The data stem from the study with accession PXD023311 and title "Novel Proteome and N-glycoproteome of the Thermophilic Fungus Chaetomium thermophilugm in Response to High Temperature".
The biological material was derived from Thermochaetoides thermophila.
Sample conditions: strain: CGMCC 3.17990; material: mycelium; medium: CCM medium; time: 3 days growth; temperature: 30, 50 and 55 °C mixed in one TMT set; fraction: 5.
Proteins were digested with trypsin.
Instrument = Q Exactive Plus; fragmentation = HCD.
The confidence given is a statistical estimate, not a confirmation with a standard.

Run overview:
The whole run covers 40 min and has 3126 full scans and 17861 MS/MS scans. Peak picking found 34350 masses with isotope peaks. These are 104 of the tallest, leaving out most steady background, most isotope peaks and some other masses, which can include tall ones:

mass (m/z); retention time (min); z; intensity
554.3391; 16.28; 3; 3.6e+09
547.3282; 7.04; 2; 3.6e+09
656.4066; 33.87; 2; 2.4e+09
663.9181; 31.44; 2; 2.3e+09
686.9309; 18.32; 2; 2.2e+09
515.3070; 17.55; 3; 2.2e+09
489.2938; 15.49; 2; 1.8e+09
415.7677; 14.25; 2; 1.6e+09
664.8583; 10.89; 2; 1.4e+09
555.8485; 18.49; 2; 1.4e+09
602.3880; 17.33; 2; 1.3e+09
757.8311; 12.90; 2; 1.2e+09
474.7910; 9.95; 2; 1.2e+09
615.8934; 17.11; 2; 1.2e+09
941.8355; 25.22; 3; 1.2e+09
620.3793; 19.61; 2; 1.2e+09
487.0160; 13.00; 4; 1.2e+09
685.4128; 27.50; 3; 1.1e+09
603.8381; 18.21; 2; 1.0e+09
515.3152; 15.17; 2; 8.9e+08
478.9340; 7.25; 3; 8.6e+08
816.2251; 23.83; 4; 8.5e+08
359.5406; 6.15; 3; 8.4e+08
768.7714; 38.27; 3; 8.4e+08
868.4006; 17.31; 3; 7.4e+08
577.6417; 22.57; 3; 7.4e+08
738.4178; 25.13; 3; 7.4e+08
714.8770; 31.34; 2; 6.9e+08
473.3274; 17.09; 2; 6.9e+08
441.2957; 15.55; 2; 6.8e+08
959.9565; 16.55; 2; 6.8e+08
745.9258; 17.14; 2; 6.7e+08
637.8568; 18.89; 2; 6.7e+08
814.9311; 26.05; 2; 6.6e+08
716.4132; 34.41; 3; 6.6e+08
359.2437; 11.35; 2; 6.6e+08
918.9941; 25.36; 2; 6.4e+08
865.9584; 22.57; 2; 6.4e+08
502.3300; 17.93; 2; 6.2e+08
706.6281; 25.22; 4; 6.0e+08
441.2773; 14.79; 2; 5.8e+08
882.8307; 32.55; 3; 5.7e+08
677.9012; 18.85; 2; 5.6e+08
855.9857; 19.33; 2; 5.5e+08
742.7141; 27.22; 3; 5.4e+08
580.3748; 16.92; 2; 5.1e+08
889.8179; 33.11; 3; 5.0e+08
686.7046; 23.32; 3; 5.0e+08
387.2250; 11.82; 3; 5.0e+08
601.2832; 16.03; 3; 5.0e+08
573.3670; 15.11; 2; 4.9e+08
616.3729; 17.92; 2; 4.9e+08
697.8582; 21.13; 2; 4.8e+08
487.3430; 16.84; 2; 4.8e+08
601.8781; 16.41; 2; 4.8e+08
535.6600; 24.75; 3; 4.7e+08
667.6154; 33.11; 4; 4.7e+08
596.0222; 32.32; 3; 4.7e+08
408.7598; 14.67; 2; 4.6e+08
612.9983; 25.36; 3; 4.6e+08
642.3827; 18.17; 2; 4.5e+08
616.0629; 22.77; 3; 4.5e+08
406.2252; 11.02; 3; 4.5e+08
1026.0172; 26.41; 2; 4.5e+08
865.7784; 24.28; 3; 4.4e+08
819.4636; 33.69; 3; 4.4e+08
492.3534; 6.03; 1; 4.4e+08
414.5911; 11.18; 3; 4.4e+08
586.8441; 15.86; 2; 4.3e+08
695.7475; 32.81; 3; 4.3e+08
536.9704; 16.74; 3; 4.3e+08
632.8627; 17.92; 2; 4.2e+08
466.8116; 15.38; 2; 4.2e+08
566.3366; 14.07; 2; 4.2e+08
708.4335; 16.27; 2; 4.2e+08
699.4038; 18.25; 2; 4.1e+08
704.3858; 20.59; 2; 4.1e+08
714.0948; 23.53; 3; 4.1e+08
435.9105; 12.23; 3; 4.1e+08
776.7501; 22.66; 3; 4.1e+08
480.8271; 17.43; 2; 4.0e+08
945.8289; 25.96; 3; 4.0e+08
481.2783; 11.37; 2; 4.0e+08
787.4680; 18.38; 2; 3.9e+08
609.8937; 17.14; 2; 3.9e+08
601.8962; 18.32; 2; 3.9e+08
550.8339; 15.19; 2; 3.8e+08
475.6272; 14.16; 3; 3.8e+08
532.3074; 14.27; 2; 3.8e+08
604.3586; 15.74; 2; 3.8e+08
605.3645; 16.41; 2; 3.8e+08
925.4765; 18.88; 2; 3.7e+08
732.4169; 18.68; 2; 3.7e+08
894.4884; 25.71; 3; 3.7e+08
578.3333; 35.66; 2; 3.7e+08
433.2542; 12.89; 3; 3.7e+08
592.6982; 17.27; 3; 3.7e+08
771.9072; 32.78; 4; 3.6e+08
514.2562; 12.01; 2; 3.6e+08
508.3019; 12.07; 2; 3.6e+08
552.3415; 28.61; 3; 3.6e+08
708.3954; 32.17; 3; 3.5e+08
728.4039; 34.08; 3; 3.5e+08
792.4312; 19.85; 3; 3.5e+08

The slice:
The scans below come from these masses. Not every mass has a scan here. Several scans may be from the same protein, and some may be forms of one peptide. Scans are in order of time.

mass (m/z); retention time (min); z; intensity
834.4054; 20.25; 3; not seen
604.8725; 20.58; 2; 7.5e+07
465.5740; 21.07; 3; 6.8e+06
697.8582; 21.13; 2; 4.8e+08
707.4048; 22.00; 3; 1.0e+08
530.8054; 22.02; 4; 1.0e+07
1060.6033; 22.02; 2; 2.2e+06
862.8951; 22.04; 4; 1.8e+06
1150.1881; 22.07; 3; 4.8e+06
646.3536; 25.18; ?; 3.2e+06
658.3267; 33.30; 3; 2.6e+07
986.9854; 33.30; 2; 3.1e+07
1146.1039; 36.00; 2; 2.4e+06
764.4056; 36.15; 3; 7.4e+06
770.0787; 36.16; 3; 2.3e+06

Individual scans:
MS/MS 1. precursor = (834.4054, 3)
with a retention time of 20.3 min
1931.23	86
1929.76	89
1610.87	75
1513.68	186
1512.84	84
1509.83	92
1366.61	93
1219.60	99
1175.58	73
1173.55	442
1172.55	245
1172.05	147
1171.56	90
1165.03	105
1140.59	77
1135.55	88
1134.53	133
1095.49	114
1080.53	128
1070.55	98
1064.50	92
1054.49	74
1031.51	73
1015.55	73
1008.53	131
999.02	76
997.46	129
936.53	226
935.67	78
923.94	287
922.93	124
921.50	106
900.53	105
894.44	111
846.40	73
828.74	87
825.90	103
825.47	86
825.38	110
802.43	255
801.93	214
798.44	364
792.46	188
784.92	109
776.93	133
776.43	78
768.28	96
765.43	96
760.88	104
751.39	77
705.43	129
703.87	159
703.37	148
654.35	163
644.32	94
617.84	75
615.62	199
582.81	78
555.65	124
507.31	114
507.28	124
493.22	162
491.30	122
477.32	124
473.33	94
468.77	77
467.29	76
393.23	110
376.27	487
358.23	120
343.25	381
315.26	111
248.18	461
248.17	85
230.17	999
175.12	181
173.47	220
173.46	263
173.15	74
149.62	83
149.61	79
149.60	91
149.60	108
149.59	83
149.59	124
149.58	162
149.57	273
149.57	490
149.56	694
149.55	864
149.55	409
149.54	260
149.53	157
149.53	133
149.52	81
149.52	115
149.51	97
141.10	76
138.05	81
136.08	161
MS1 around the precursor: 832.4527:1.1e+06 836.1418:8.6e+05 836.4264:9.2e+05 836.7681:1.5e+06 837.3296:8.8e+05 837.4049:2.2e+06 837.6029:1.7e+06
Peptide matches:
#1 [+229.1629]-YNFPNDDIEQQREDMK[+229.1629] with an M+1 precursor (confidence 70%)
#2 anything else (confidence 30%)
Ion assignments:
230.17 → whole tag
376.27 → y1
923.94 → y13^2
654.35 → b3
136.08 → imm(Y)
703.87 → y9^2 isotope
703.37 → y9^2
997.46 → b14^2
507.28 → b2
1095.49 → b7
507.31 → y2
393.23 → b1
760.88 → y10^2
751.39 → b4
1054.49 → y15^2

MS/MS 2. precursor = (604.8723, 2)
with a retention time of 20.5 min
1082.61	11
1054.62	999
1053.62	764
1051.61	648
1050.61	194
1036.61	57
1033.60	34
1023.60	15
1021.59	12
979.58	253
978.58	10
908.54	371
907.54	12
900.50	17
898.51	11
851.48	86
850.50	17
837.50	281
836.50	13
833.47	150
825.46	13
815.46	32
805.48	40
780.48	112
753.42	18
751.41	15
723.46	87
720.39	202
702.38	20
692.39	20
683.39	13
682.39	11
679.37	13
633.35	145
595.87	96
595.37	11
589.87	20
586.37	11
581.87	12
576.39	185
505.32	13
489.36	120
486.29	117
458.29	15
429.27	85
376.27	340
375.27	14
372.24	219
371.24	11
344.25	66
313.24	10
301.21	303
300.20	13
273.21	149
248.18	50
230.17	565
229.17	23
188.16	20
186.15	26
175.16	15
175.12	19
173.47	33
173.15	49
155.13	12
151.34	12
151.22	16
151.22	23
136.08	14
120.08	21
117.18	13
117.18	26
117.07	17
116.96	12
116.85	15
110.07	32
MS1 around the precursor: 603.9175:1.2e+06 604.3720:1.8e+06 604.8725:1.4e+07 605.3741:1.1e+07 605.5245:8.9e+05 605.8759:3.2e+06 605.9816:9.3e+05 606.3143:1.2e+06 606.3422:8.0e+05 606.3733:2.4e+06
Peptide matches:
#1 [+229.1629]-AAGGFSLK[+229.1629] (confidence 99%)
Ion assignments:
230.17 → whole tag
908.54 → y7
376.27 → y1
301.21 → b1
837.50 → y6
372.24 → b2
720.39 → b6
576.39 → y3
833.47 → b7
273.21 → a1
633.35 → b5
489.36 → y2
486.29 → b4
780.48 → y5
595.87 → precursor-H2O^2
723.46 → y4
429.27 → b3
344.25 → a2
805.48 → a7
815.46 → b7-H2O
120.08 → imm(F)
692.39 → a6
702.38 → b6-H2O
458.29 → a4

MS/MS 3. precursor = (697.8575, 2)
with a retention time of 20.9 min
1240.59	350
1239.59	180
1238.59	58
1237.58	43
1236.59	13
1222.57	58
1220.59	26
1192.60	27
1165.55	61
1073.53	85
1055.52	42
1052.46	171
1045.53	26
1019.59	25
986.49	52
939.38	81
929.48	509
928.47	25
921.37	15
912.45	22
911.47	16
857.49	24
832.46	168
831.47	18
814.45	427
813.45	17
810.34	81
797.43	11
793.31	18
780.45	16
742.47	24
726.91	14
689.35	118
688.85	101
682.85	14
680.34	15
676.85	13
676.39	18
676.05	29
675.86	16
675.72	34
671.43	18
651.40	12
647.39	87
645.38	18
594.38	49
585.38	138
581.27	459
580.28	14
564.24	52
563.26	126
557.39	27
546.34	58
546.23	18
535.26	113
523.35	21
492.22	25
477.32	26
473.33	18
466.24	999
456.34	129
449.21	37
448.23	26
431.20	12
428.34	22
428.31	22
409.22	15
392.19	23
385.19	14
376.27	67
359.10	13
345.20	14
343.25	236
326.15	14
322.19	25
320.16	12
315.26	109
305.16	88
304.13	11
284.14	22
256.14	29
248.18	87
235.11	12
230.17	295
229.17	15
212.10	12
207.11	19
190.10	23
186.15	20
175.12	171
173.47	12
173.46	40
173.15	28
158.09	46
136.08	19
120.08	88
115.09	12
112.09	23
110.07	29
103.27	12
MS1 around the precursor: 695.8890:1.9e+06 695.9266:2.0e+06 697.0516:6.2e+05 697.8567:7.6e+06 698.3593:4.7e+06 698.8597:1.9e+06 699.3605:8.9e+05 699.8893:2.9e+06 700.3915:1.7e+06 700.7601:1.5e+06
Peptide matches:
#1 [+229.1629]-LLENDN[+0.9840]GSFR (confidence 99%)
Ion assignments:
466.24 → y4
929.48 → b6
581.27 → y5
814.45 → b5
230.17 → whole tag
343.25 → b1
1052.46 → y9
175.12 → y1
585.38 → b3
456.34 → b2
563.26 → y5-H2O
689.35 → precursor-NH3^2
315.26 → a1
688.85 → precursor-H2O^2
120.08 → imm(F)
305.16 → y2-NH3
1073.53 → b8
810.34 → y7
939.38 → y8
986.49 → b7
564.24 → y5-NH3
158.09 → y1-NH3
1055.52 → b8-H2O
449.21 → y4-NH3
557.39 → a3
1192.60 → a9
1045.53 → a8
448.23 → y4-H2O
1220.59 → b9
322.19 → y2
112.09 → imm(R-NH3)
392.19 → y3-NH3
428.34 → a2
912.45 → b6-NH3
207.11 → int. SF-CO
793.31 → y7-NH3
911.47 → b6-H2O
409.22 → y3
921.37 → y8-H2O
235.11 → int. SF
797.43 → b5-NH3

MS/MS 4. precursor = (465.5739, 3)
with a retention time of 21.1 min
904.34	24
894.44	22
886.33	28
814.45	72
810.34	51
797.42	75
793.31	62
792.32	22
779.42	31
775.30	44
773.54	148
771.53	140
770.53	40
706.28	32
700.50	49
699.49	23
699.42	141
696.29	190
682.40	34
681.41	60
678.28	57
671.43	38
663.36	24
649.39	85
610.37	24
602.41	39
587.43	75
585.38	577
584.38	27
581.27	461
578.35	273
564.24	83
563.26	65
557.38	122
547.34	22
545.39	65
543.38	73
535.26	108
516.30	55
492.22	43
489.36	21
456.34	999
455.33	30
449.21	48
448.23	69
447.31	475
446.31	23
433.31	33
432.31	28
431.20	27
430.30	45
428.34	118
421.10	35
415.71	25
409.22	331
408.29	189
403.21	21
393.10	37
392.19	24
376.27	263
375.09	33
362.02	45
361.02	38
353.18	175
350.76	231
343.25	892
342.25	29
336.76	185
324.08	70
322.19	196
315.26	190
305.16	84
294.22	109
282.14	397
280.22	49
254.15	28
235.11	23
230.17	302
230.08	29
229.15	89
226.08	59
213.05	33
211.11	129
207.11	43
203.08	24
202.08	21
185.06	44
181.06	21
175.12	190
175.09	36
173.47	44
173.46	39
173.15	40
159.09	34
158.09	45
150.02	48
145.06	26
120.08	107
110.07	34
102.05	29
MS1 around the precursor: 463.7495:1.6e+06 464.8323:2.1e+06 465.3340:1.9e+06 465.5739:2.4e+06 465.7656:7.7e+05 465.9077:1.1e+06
Same neutral mass as scan 3, at another charge and at about the same time. Recurring here: that scan's b2, b3, b5, y1, y2, y3, y5 and y7.
Peptide matches:
#1 [+229.1629]-LLENDN[+0.9840]GSFR (confidence 99%)
Ion assignments:
456.34 → b2
343.25 → b1
585.38 → b3
581.27 → y5
409.22 → y3
230.17 → whole tag
322.19 → y2
315.26 → a1
696.29 → y6
175.12 → y1
699.42 → b4
557.38 → a3
428.34 → a2
120.08 → imm(F)
305.16 → y2-NH3
564.24 → y5-NH3
797.42 → b5-NH3
814.45 → b5
448.23 → y4-H2O
563.26 → y5-H2O
793.31 → y7-NH3
681.41 → b4-H2O
678.28 → y6-H2O
810.34 → y7
449.21 → y4-NH3
158.09 → y1-NH3
207.11 → int. SF-CO
671.43 → a4
682.40 → b4-NH3
102.05 → imm(E)
230.08 → int. ND
145.06 → int. GS
392.19 → y3-NH3
235.11 → int. SF
792.32 → y7-H2O
202.08 → int. ND-CO

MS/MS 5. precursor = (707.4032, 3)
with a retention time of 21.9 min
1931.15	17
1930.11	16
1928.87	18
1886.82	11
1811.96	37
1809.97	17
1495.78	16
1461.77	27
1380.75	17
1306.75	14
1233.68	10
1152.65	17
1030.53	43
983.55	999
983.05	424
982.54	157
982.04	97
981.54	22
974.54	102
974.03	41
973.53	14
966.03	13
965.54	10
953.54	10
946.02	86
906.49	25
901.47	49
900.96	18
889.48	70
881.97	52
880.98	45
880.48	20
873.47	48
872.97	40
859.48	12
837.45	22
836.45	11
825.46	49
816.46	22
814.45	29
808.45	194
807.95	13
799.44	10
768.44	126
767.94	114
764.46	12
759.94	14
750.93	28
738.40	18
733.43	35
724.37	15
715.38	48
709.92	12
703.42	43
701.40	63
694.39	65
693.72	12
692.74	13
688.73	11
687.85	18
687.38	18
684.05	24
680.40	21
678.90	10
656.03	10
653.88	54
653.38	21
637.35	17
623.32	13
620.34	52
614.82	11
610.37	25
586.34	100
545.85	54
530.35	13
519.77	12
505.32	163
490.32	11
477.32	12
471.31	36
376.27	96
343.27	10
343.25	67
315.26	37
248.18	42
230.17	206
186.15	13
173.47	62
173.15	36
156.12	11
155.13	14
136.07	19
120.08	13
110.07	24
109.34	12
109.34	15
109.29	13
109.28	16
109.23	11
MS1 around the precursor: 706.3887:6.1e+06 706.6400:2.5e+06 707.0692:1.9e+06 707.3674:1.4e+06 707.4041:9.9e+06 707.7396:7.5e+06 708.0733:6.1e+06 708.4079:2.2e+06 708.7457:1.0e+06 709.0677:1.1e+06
Peptide matches:
#1 [+229.1629]-LQDEVSEK[+229.1629]IDEK[+229.1629] (confidence 99%)
Ion assignments:
230.17 → whole tag
808.45 → b10^2
505.32 → y2
768.44 → y9^2 isotope
767.94 → y9^2
586.34 → b3
376.27 → y1
889.48 → y11^2
343.25 → b1
694.39 → b8^2
701.40 → precursor-H2O^3
545.85 → y5^2
653.88 → y7^2
620.34 → y3
825.46 → y10^2
901.47 → b6
715.38 → b4
873.47 → b11^2 isotope
880.98 → y11-NH3^2
703.42 → y8^2
1030.53 → b7
872.97 → b11^2
315.26 → a1
471.31 → b2
733.43 → y4
814.45 → b5
750.93 → b9^2
610.37 → y6^2
880.48 → y11-H2O^2
687.38 → a4
1306.75 → y7
799.44 → b10-H2O^2

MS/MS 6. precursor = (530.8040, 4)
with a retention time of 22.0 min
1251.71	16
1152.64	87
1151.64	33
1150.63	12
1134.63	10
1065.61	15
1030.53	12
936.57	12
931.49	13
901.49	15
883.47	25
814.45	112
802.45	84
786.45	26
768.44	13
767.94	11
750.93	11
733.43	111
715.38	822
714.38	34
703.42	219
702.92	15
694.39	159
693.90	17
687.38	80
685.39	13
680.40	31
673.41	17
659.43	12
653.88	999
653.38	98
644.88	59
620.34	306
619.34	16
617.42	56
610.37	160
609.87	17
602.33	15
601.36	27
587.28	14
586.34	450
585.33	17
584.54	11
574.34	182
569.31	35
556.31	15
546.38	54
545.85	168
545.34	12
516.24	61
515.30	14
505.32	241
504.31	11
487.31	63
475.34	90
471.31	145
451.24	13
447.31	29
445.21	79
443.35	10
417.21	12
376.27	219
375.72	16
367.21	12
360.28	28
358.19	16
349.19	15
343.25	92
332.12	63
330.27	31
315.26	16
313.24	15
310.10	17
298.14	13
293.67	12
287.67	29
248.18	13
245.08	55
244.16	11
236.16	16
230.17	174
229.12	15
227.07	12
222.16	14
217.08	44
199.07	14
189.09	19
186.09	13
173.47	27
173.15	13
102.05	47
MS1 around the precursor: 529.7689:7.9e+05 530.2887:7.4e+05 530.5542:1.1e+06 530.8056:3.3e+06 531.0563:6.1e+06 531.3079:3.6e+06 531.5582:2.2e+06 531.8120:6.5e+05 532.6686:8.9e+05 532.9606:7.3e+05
Same neutral mass as scan 5, at another charge and at about the same time. Shared peaks include that scan's y2, y3, y4, y5^2, y6^2, y7^2, y8^2 and y9^2.
Peptide matches:
#1 [+229.1629]-LQDEVSEK[+229.1629]IDEK[+229.1629] (confidence 99%)
Ion assignments:
653.88 → y7^2
715.38 → b4
586.34 → b3
620.34 → y3
505.32 → y2
703.42 → y8^2
376.27 → y1
574.34 → int. SEK[+229.1629]
230.17 → whole tag
545.85 → y5^2
610.37 → y6^2
694.39 → b8^2
471.31 → b2
814.45 → b5
733.43 → y4
343.25 → b1
487.31 → y2-H2O
644.88 → y7-H2O^2
245.08 → int. DE
102.05 → imm(E)
217.08 → int. SE
569.31 → b3-NH3
601.36 → y6-H2O^2
786.45 → a5
883.47 → b6-H2O
189.09 → int. SE-CO
673.41 → int. VSEK[+229.1629]
315.26 → a1
229.12 → int. EV
602.33 → y3-H2O
199.07 → int. SE-H2O
768.44 → y9^2 isotope
685.39 → b8-H2O^2
1030.53 → b7
227.07 → int. DE-H2O
767.94 → y9^2
750.93 → b9^2
244.16 → y2-H2O^2

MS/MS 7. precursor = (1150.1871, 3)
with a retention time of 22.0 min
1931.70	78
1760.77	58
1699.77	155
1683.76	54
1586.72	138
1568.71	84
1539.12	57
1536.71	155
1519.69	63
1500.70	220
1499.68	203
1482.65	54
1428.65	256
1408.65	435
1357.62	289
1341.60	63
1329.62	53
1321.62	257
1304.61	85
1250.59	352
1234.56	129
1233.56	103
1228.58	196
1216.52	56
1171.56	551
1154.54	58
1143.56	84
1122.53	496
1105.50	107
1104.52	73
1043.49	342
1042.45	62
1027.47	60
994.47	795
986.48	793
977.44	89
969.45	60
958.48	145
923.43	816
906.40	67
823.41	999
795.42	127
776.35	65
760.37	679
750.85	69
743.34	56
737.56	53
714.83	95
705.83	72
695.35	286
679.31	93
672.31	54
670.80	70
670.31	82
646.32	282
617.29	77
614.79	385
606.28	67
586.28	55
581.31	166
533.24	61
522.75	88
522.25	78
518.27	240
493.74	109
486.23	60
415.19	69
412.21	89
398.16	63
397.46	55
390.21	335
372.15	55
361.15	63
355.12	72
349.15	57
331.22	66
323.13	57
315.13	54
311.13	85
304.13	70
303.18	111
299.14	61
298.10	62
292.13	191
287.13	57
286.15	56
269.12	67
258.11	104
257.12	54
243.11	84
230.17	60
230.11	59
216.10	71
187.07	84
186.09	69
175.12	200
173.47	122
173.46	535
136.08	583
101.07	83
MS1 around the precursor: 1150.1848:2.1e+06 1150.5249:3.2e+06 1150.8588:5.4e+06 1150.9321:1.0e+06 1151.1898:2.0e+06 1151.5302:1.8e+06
Peptide matches:
#1 [+229.1629]-TSYNQYGQGEAASYYQSAQQAYNQQSQR (confidence 99%)
Ion assignments:
823.41 → b5
923.43 → y7
994.47 → y8
986.48 → b6
760.37 → y6
136.08 → imm(Y)
1171.56 → b8
1122.53 → y9
1408.65 → y12
1250.59 → y10
1043.49 → b7
390.21 → y3
1357.62 → b10
695.35 → b4
646.32 → y5
1321.62 → y11
1428.65 → b11
518.27 → y4
1499.68 → b12
175.12 → y1
1228.58 → b9
292.13 → int. QY
581.31 → b3
1699.77 → y14
1536.71 → y13
958.48 → a6
1586.72 → b13
1234.56 → y10-NH3 isotope
795.42 → a5
303.18 → y2
1105.50 → y9-NH3
258.11 → int. GEA
1233.56 → y10-NH3
977.44 → y8-NH3
1568.71 → b13-H2O
243.11 → int. NQ
187.07 → int. GE
1143.56 → a8
101.07 → imm(Q)
1104.52 → y9-H2O
216.10 → int. QS
186.09 → int. GQ
415.19 → int. QSAQ
906.40 → y7-NH3
269.12 → int. QSA-H2O
331.22 → b1
1519.69 → y13-NH3
230.17 → whole tag
969.45 → b6-NH3
230.11 → int. AAS
1154.54 → b8-NH3
349.15 → int. QYG
287.13 → int. QSA
286.15 → y2-NH3
743.34 → y6-NH3
372.15 → int. GQGE
257.12 → int. QQ
315.13 → int. QGE
1329.62 → a10

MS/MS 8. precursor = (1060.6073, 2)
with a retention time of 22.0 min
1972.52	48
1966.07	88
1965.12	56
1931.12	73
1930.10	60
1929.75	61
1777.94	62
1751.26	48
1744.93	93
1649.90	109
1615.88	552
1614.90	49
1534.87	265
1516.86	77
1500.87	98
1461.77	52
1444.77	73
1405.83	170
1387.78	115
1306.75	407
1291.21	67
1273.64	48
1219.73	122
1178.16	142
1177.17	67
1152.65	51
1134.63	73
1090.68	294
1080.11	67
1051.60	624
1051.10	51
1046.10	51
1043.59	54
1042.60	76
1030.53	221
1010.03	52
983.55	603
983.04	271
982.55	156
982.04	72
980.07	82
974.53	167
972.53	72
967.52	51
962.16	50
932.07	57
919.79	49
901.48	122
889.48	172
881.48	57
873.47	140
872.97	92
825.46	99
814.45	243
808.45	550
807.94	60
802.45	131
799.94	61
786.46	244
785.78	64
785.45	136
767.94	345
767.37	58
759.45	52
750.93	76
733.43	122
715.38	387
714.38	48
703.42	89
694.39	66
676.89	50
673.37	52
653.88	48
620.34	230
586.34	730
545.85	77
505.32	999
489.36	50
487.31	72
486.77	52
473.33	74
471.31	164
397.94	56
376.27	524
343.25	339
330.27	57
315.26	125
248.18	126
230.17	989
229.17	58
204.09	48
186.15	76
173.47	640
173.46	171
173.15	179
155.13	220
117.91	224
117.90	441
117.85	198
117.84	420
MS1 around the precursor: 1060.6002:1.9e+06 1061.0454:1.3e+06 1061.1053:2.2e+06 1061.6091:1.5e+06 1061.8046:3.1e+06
Same neutral mass as scan 5, at another charge and at about the same time. The peaks in common include scan 5's y3, y4, y7, y7^2, y8^2, y9^2, y10^2 and y11^2.
Peptide matches:
#1 [+229.1629]-LQDEVSEK[+229.1629]IDEK[+229.1629] (confidence 99%)
Ion assignments:
505.32 → y2
230.17 → whole tag
586.34 → b3
1051.60 → precursor-H2O^2
1615.88 → b10
808.45 → b10^2
376.27 → y1
1306.75 → y7
715.38 → b4
767.94 → y9^2
343.25 → b1
1090.68 → y5
1534.87 → y9
786.46 → a5
814.45 → b5
620.34 → y3
1030.53 → b7
889.48 → y11^2
1405.83 → y8
471.31 → b2
873.47 → b11^2 isotope
315.26 → a1
1219.73 → y6
901.48 → b6
733.43 → y4
1387.78 → b8
1649.90 → y10
825.46 → y10^2
1500.87 → b9
1744.93 → b11
872.97 → b11^2
703.42 → y8^2
1516.86 → y9-H2O
750.93 → b9^2
487.31 → y2-H2O
694.39 → b8^2
1777.94 → y11
799.94 → b10-NH3^2
653.88 → y7^2

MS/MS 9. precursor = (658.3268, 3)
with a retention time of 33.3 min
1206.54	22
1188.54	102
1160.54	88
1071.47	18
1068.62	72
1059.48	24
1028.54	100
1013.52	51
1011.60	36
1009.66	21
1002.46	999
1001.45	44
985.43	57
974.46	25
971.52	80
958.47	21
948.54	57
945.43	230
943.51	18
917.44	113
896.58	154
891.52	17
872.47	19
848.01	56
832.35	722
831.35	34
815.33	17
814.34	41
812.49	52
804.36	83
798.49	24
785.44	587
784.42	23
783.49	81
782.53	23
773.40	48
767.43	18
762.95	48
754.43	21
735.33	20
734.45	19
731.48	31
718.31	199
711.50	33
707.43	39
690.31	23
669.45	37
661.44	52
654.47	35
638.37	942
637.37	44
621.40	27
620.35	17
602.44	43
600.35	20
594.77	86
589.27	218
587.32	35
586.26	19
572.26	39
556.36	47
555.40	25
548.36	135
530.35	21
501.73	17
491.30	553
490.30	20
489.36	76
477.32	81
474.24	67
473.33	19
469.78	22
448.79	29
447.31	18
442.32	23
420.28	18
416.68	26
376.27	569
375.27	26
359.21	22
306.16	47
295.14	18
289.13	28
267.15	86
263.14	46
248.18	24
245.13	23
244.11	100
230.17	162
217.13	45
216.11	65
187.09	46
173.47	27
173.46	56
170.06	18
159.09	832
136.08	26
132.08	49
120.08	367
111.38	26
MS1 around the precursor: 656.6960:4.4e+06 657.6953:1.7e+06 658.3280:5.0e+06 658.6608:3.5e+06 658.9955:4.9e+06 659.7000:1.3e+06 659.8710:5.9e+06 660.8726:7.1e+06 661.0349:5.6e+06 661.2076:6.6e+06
Peptide matches:
#1 [+229.1629]-EDDENLGWFFDK[+229.1629] (confidence 99%)
Ion assignments:
1002.46 → b7
638.37 → y3
159.09 → imm(W)
832.35 → b5
785.44 → y4
376.27 → y1
491.30 → y2
120.08 → imm(F)
945.43 → b6
589.27 → b3
718.31 → b4
230.17 → whole tag
917.44 → a6
1188.54 → b8
244.11 → int. GW
1028.54 → y6
1160.54 → a8
267.15 → int. FF-CO
804.36 → a5
971.52 → y5
474.24 → b2
216.11 → int. GW-CO
985.43 → b7-NH3
814.34 → b5-H2O
974.46 → a7
690.31 → a4
359.21 → b1
767.43 → y4-H2O
295.14 → int. FF
620.35 → y3-H2O

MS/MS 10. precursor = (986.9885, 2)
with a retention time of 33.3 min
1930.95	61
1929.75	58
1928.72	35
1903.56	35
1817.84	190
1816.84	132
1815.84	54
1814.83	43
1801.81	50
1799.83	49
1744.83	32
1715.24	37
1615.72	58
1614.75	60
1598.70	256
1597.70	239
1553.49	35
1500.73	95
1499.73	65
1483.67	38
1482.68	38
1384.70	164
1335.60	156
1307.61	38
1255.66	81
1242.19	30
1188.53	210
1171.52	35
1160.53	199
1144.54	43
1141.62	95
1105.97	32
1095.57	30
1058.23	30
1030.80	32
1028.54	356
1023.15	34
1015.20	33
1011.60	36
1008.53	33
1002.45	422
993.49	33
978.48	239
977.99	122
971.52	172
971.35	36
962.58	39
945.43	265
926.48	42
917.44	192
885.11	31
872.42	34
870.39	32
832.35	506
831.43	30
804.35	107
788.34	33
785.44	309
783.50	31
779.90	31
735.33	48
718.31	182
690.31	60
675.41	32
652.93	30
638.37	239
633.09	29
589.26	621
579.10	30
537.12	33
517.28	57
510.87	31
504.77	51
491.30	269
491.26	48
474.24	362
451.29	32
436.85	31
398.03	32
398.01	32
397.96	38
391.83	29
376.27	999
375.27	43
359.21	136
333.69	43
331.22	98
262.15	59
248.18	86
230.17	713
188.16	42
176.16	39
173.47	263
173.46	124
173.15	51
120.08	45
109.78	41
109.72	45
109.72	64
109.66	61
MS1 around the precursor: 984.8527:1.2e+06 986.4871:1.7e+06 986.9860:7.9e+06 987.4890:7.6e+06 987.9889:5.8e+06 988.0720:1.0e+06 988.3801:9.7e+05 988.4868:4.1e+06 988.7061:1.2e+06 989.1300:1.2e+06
The same neutral mass as scan 9, in a different charge state and at about the same time. Recurring here: that scan's b7, b8, y1, y2, y3, y4, y5 and y6.
Peptide matches:
#1 [+229.1629]-EDDENLGWFFDK[+229.1629] (confidence 99%)
Ion assignments:
376.27 → y1
230.17 → whole tag
589.26 → b3
832.35 → b5
1002.45 → b7
474.24 → b2
1028.54 → y6
785.44 → y4
491.30 → y2
945.43 → b6
1598.70 → b11 isotope
638.37 → y3
978.48 → precursor-NH3^2
1597.70 → b11
1188.53 → b8
1160.53 → a8
917.44 → a6
718.31 → b4
971.52 → y5
1384.70 → y9
1335.60 → b9
359.21 → b1
804.35 → a5
331.22 → a1
1500.73 → y10 isotope
1141.62 → y7
1255.66 → y8
1499.73 → y10
690.31 → a4
1614.75 → y11
120.08 → imm(F)
1483.67 → b10 isotope
1307.61 → a9
1482.68 → b10

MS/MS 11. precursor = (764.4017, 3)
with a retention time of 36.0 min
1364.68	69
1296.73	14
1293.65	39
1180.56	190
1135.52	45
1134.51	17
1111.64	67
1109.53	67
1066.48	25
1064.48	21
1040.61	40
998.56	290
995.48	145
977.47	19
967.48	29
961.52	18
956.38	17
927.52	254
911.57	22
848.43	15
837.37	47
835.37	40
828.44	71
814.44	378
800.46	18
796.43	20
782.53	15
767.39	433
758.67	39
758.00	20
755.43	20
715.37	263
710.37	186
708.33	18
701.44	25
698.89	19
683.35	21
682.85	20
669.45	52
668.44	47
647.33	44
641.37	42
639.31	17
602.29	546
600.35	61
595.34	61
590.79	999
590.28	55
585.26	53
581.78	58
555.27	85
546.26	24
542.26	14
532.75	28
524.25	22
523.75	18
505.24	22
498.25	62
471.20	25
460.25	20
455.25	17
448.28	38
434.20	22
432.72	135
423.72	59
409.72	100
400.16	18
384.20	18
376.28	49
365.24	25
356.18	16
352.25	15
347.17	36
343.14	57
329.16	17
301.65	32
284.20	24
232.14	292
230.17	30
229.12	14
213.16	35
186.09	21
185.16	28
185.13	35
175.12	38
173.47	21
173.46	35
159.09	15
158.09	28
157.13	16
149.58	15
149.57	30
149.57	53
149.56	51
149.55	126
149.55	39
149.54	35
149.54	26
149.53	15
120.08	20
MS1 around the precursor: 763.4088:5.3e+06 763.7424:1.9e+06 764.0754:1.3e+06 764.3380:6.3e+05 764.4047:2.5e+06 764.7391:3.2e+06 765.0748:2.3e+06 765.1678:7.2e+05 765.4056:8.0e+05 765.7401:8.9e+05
Peptide matches:
#1 [+229.1629]-AFFDGPMNALAIVLPASN[+0.9840]GR (confidence 98%)
Ion assignments:
602.29 → y6
767.39 → b5
814.44 → y8
232.14 → y2
998.56 → y10
715.37 → y7
927.52 → y9
1180.56 → b9
710.37 → b4
995.48 → b7
1364.68 → b11
1111.64 → y11
1109.53 → b8
595.34 → b3
343.14 → int. PMN
585.26 → y6-NH3
1293.65 → b10
448.28 → b2
175.12 → y1
347.17 → y3
185.13 → int. AL
213.16 → int. IV
301.65 → y6^2
230.17 → whole tag
185.16 → int. IV-CO
158.09 → y1-NH3
284.20 → int. AIV
505.24 → y5
434.20 → y4
186.09 → int. NA
120.08 → imm(F)
796.43 → y8-H2O
977.47 → b7-H2O
400.16 → int. GPMN
329.16 → y3-H2O
157.13 → int. AL-CO
1296.73 → y13

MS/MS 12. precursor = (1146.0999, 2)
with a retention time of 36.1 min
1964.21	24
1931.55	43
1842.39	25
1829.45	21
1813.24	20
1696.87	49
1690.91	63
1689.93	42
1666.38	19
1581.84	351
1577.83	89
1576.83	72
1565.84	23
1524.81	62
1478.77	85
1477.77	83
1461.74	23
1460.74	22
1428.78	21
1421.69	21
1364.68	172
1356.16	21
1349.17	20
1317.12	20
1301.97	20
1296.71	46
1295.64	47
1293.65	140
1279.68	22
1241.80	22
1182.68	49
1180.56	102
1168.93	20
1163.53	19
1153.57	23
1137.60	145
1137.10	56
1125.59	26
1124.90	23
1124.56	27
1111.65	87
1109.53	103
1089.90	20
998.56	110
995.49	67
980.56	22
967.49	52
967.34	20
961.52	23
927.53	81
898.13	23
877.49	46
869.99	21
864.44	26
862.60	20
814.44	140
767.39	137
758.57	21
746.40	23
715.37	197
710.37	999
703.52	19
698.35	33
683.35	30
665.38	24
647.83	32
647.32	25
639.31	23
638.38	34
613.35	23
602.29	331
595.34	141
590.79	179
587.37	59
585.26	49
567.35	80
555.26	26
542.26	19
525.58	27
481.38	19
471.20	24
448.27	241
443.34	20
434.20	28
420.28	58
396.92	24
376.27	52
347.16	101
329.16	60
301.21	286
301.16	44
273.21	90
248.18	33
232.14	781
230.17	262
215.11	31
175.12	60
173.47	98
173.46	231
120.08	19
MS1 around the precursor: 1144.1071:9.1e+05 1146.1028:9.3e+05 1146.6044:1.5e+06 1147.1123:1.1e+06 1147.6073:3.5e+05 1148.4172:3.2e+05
Same neutral mass as scan 11, at another charge and at about the same time. Recurring here: scan 11's y4, y6, y7, y8, y9, y10, y11 and y13.
Peptide matches:
#1 [+229.1629]-AFFDGPMNALAIVLPASN[+0.9840]GR (confidence 99%)
Ion assignments:
710.37 → b4
232.14 → y2
1581.84 → y16
602.29 → y6
301.21 → b1
230.17 → whole tag
448.27 → b2
715.37 → y7
1364.68 → b11
1137.60 → precursor-NH3^2
595.34 → b3
814.44 → y8
1293.65 → b10
767.39 → b5
998.56 → y10
1109.53 → b8
1180.56 → b9
347.16 → y3
273.21 → a1
1577.83 → b13 isotope
1111.65 → y11
1478.77 → b12 isotope
1477.77 → b12
927.53 → y9
567.35 → a3
1576.83 → b13
995.49 → b7
1524.81 → y15
175.12 → y1
329.16 → y3-H2O
420.28 → a2
1137.10 → precursor-H2O^2
967.49 → a7
1182.68 → y12
1696.87 → y17
585.26 → y6-NH3
1296.71 → y13
1689.93 → b14
698.35 → y7-NH3
215.11 → y2-NH3
434.20 → y4
864.44 → b6
1461.74 → b12-NH3 isotope
980.56 → y10-H2O
1460.74 → b12-NH3
120.08 → imm(F)
1163.53 → b9-NH3

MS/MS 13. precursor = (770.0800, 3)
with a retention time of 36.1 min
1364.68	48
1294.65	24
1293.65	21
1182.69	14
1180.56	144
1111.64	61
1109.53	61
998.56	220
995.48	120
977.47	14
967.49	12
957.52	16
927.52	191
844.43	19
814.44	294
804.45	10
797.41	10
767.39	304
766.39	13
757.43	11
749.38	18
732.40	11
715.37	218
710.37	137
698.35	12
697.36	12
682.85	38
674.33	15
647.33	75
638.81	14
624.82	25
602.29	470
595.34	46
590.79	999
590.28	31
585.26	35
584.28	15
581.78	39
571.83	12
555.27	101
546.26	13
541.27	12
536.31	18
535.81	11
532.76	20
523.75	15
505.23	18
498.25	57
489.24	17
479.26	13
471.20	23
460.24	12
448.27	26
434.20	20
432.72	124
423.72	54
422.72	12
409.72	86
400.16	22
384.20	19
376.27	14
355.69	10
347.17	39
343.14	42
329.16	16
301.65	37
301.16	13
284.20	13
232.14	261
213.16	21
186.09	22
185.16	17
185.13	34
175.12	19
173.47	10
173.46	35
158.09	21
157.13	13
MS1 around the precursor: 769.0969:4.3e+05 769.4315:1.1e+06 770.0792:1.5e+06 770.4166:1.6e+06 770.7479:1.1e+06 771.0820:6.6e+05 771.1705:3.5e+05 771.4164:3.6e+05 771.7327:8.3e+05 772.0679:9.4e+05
Peptide matches:
#1 [+229.1629]-AFFDGPM[+15.9949]NALAIVLPASN[+0.9840]GR with an M+1 precursor (confidence 90%)
Ion assignments:
602.29 → y6
767.39 → b5
814.44 → y8
232.14 → y2
998.56 → y10
715.37 → y7
927.52 → y9
710.37 → b4
995.48 → y19-NH3^2
1111.64 → y11
595.34 → b3
347.17 → y3
301.65 → y6^2
585.26 → y6-NH3
185.13 → int. AL
448.27 → b2
186.09 → int. NA
158.09 → y1-NH3
213.16 → int. IV
434.20 → y4
175.12 → y1
505.23 → y5
749.38 → b5-H2O
185.16 → int. IV-CO
329.16 → y3-H2O
584.28 → y6-H2O
1182.69 → y12
157.13 → int. AL-CO
284.20 → int. AIV
697.36 → y7-H2O
698.35 → y7-NH3
797.41 → y8-NH3

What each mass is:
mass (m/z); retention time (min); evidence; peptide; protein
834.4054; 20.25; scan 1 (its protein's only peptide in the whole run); [+229.1629]-YNFPNDDIEQQREDMK[+229.1629] with an M+1 precursor (uncertain); Uncharacterized protein (G0S1L5), if the peptide is right (rests on one peptide)
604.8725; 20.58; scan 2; [+229.1629]-AAGGFSLK[+229.1629]; Nicotinate-nucleotide pyrophosphorylase [carboxylating] (G0S1U1)
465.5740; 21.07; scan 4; [+229.1629]-LLENDN[+0.9840]GSFR; LysM domain-containing protein (G0S5W8)
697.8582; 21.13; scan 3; [+229.1629]-LLENDN[+0.9840]GSFR; LysM domain-containing protein (G0S5W8)
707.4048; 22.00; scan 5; [+229.1629]-LQDEVSEK[+229.1629]IDEK[+229.1629]; LysM domain-containing protein (G0S5W8)
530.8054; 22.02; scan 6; [+229.1629]-LQDEVSEK[+229.1629]IDEK[+229.1629]; LysM domain-containing protein (G0S5W8)
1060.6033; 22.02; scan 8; [+229.1629]-LQDEVSEK[+229.1629]IDEK[+229.1629]; LysM domain-containing protein (G0S5W8)
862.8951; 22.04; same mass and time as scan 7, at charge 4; [+229.1629]-TSYNQYGQGEAASYYQSAQQAYNQQSQR; LysM domain-containing protein (G0S5W8)
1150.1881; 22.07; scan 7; [+229.1629]-TSYNQYGQGEAASYYQSAQQAYNQQSQR; LysM domain-containing protein (G0S5W8)
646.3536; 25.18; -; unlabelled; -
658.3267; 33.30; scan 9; [+229.1629]-EDDENLGWFFDK[+229.1629]; Nicotinate-nucleotide pyrophosphorylase [carboxylating] (G0S1U1)
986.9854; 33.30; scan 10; [+229.1629]-EDDENLGWFFDK[+229.1629]; Nicotinate-nucleotide pyrophosphorylase [carboxylating] (G0S1U1)
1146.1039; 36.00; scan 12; [+229.1629]-AFFDGPMNALAIVLPASN[+0.9840]GR; Nicotinate-nucleotide pyrophosphorylase [carboxylating] (G0S1U1)
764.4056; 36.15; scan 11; [+229.1629]-AFFDGPMNALAIVLPASN[+0.9840]GR; Nicotinate-nucleotide pyrophosphorylase [carboxylating] (G0S1U1)
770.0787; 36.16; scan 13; [+229.1629]-AFFDGPM[+15.9949]NALAIVLPASN[+0.9840]GR with an M+1 precursor; Nicotinate-nucleotide pyrophosphorylase [carboxylating] (G0S1U1)

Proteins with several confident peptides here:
- Scans 2, 9, 10, 11, 12 and 13: 3 peptides of Nicotinate-nucleotide pyrophosphorylase [carboxylating] (CTHT_0014810, G0S1U1, Chaetomium thermophilum). These scans cover residues 383-402, 441-452 and 1085-1092 of its 1194 residues.
- Scans 3, 4, 5, 6, 7 and 8: 3 peptides of LysM domain-containing protein (CTHT_0025200, G0S5W8, Chaetomium thermophilum). These scans cover residues 2-29, 88-99 and 193-202 of its 327 residues.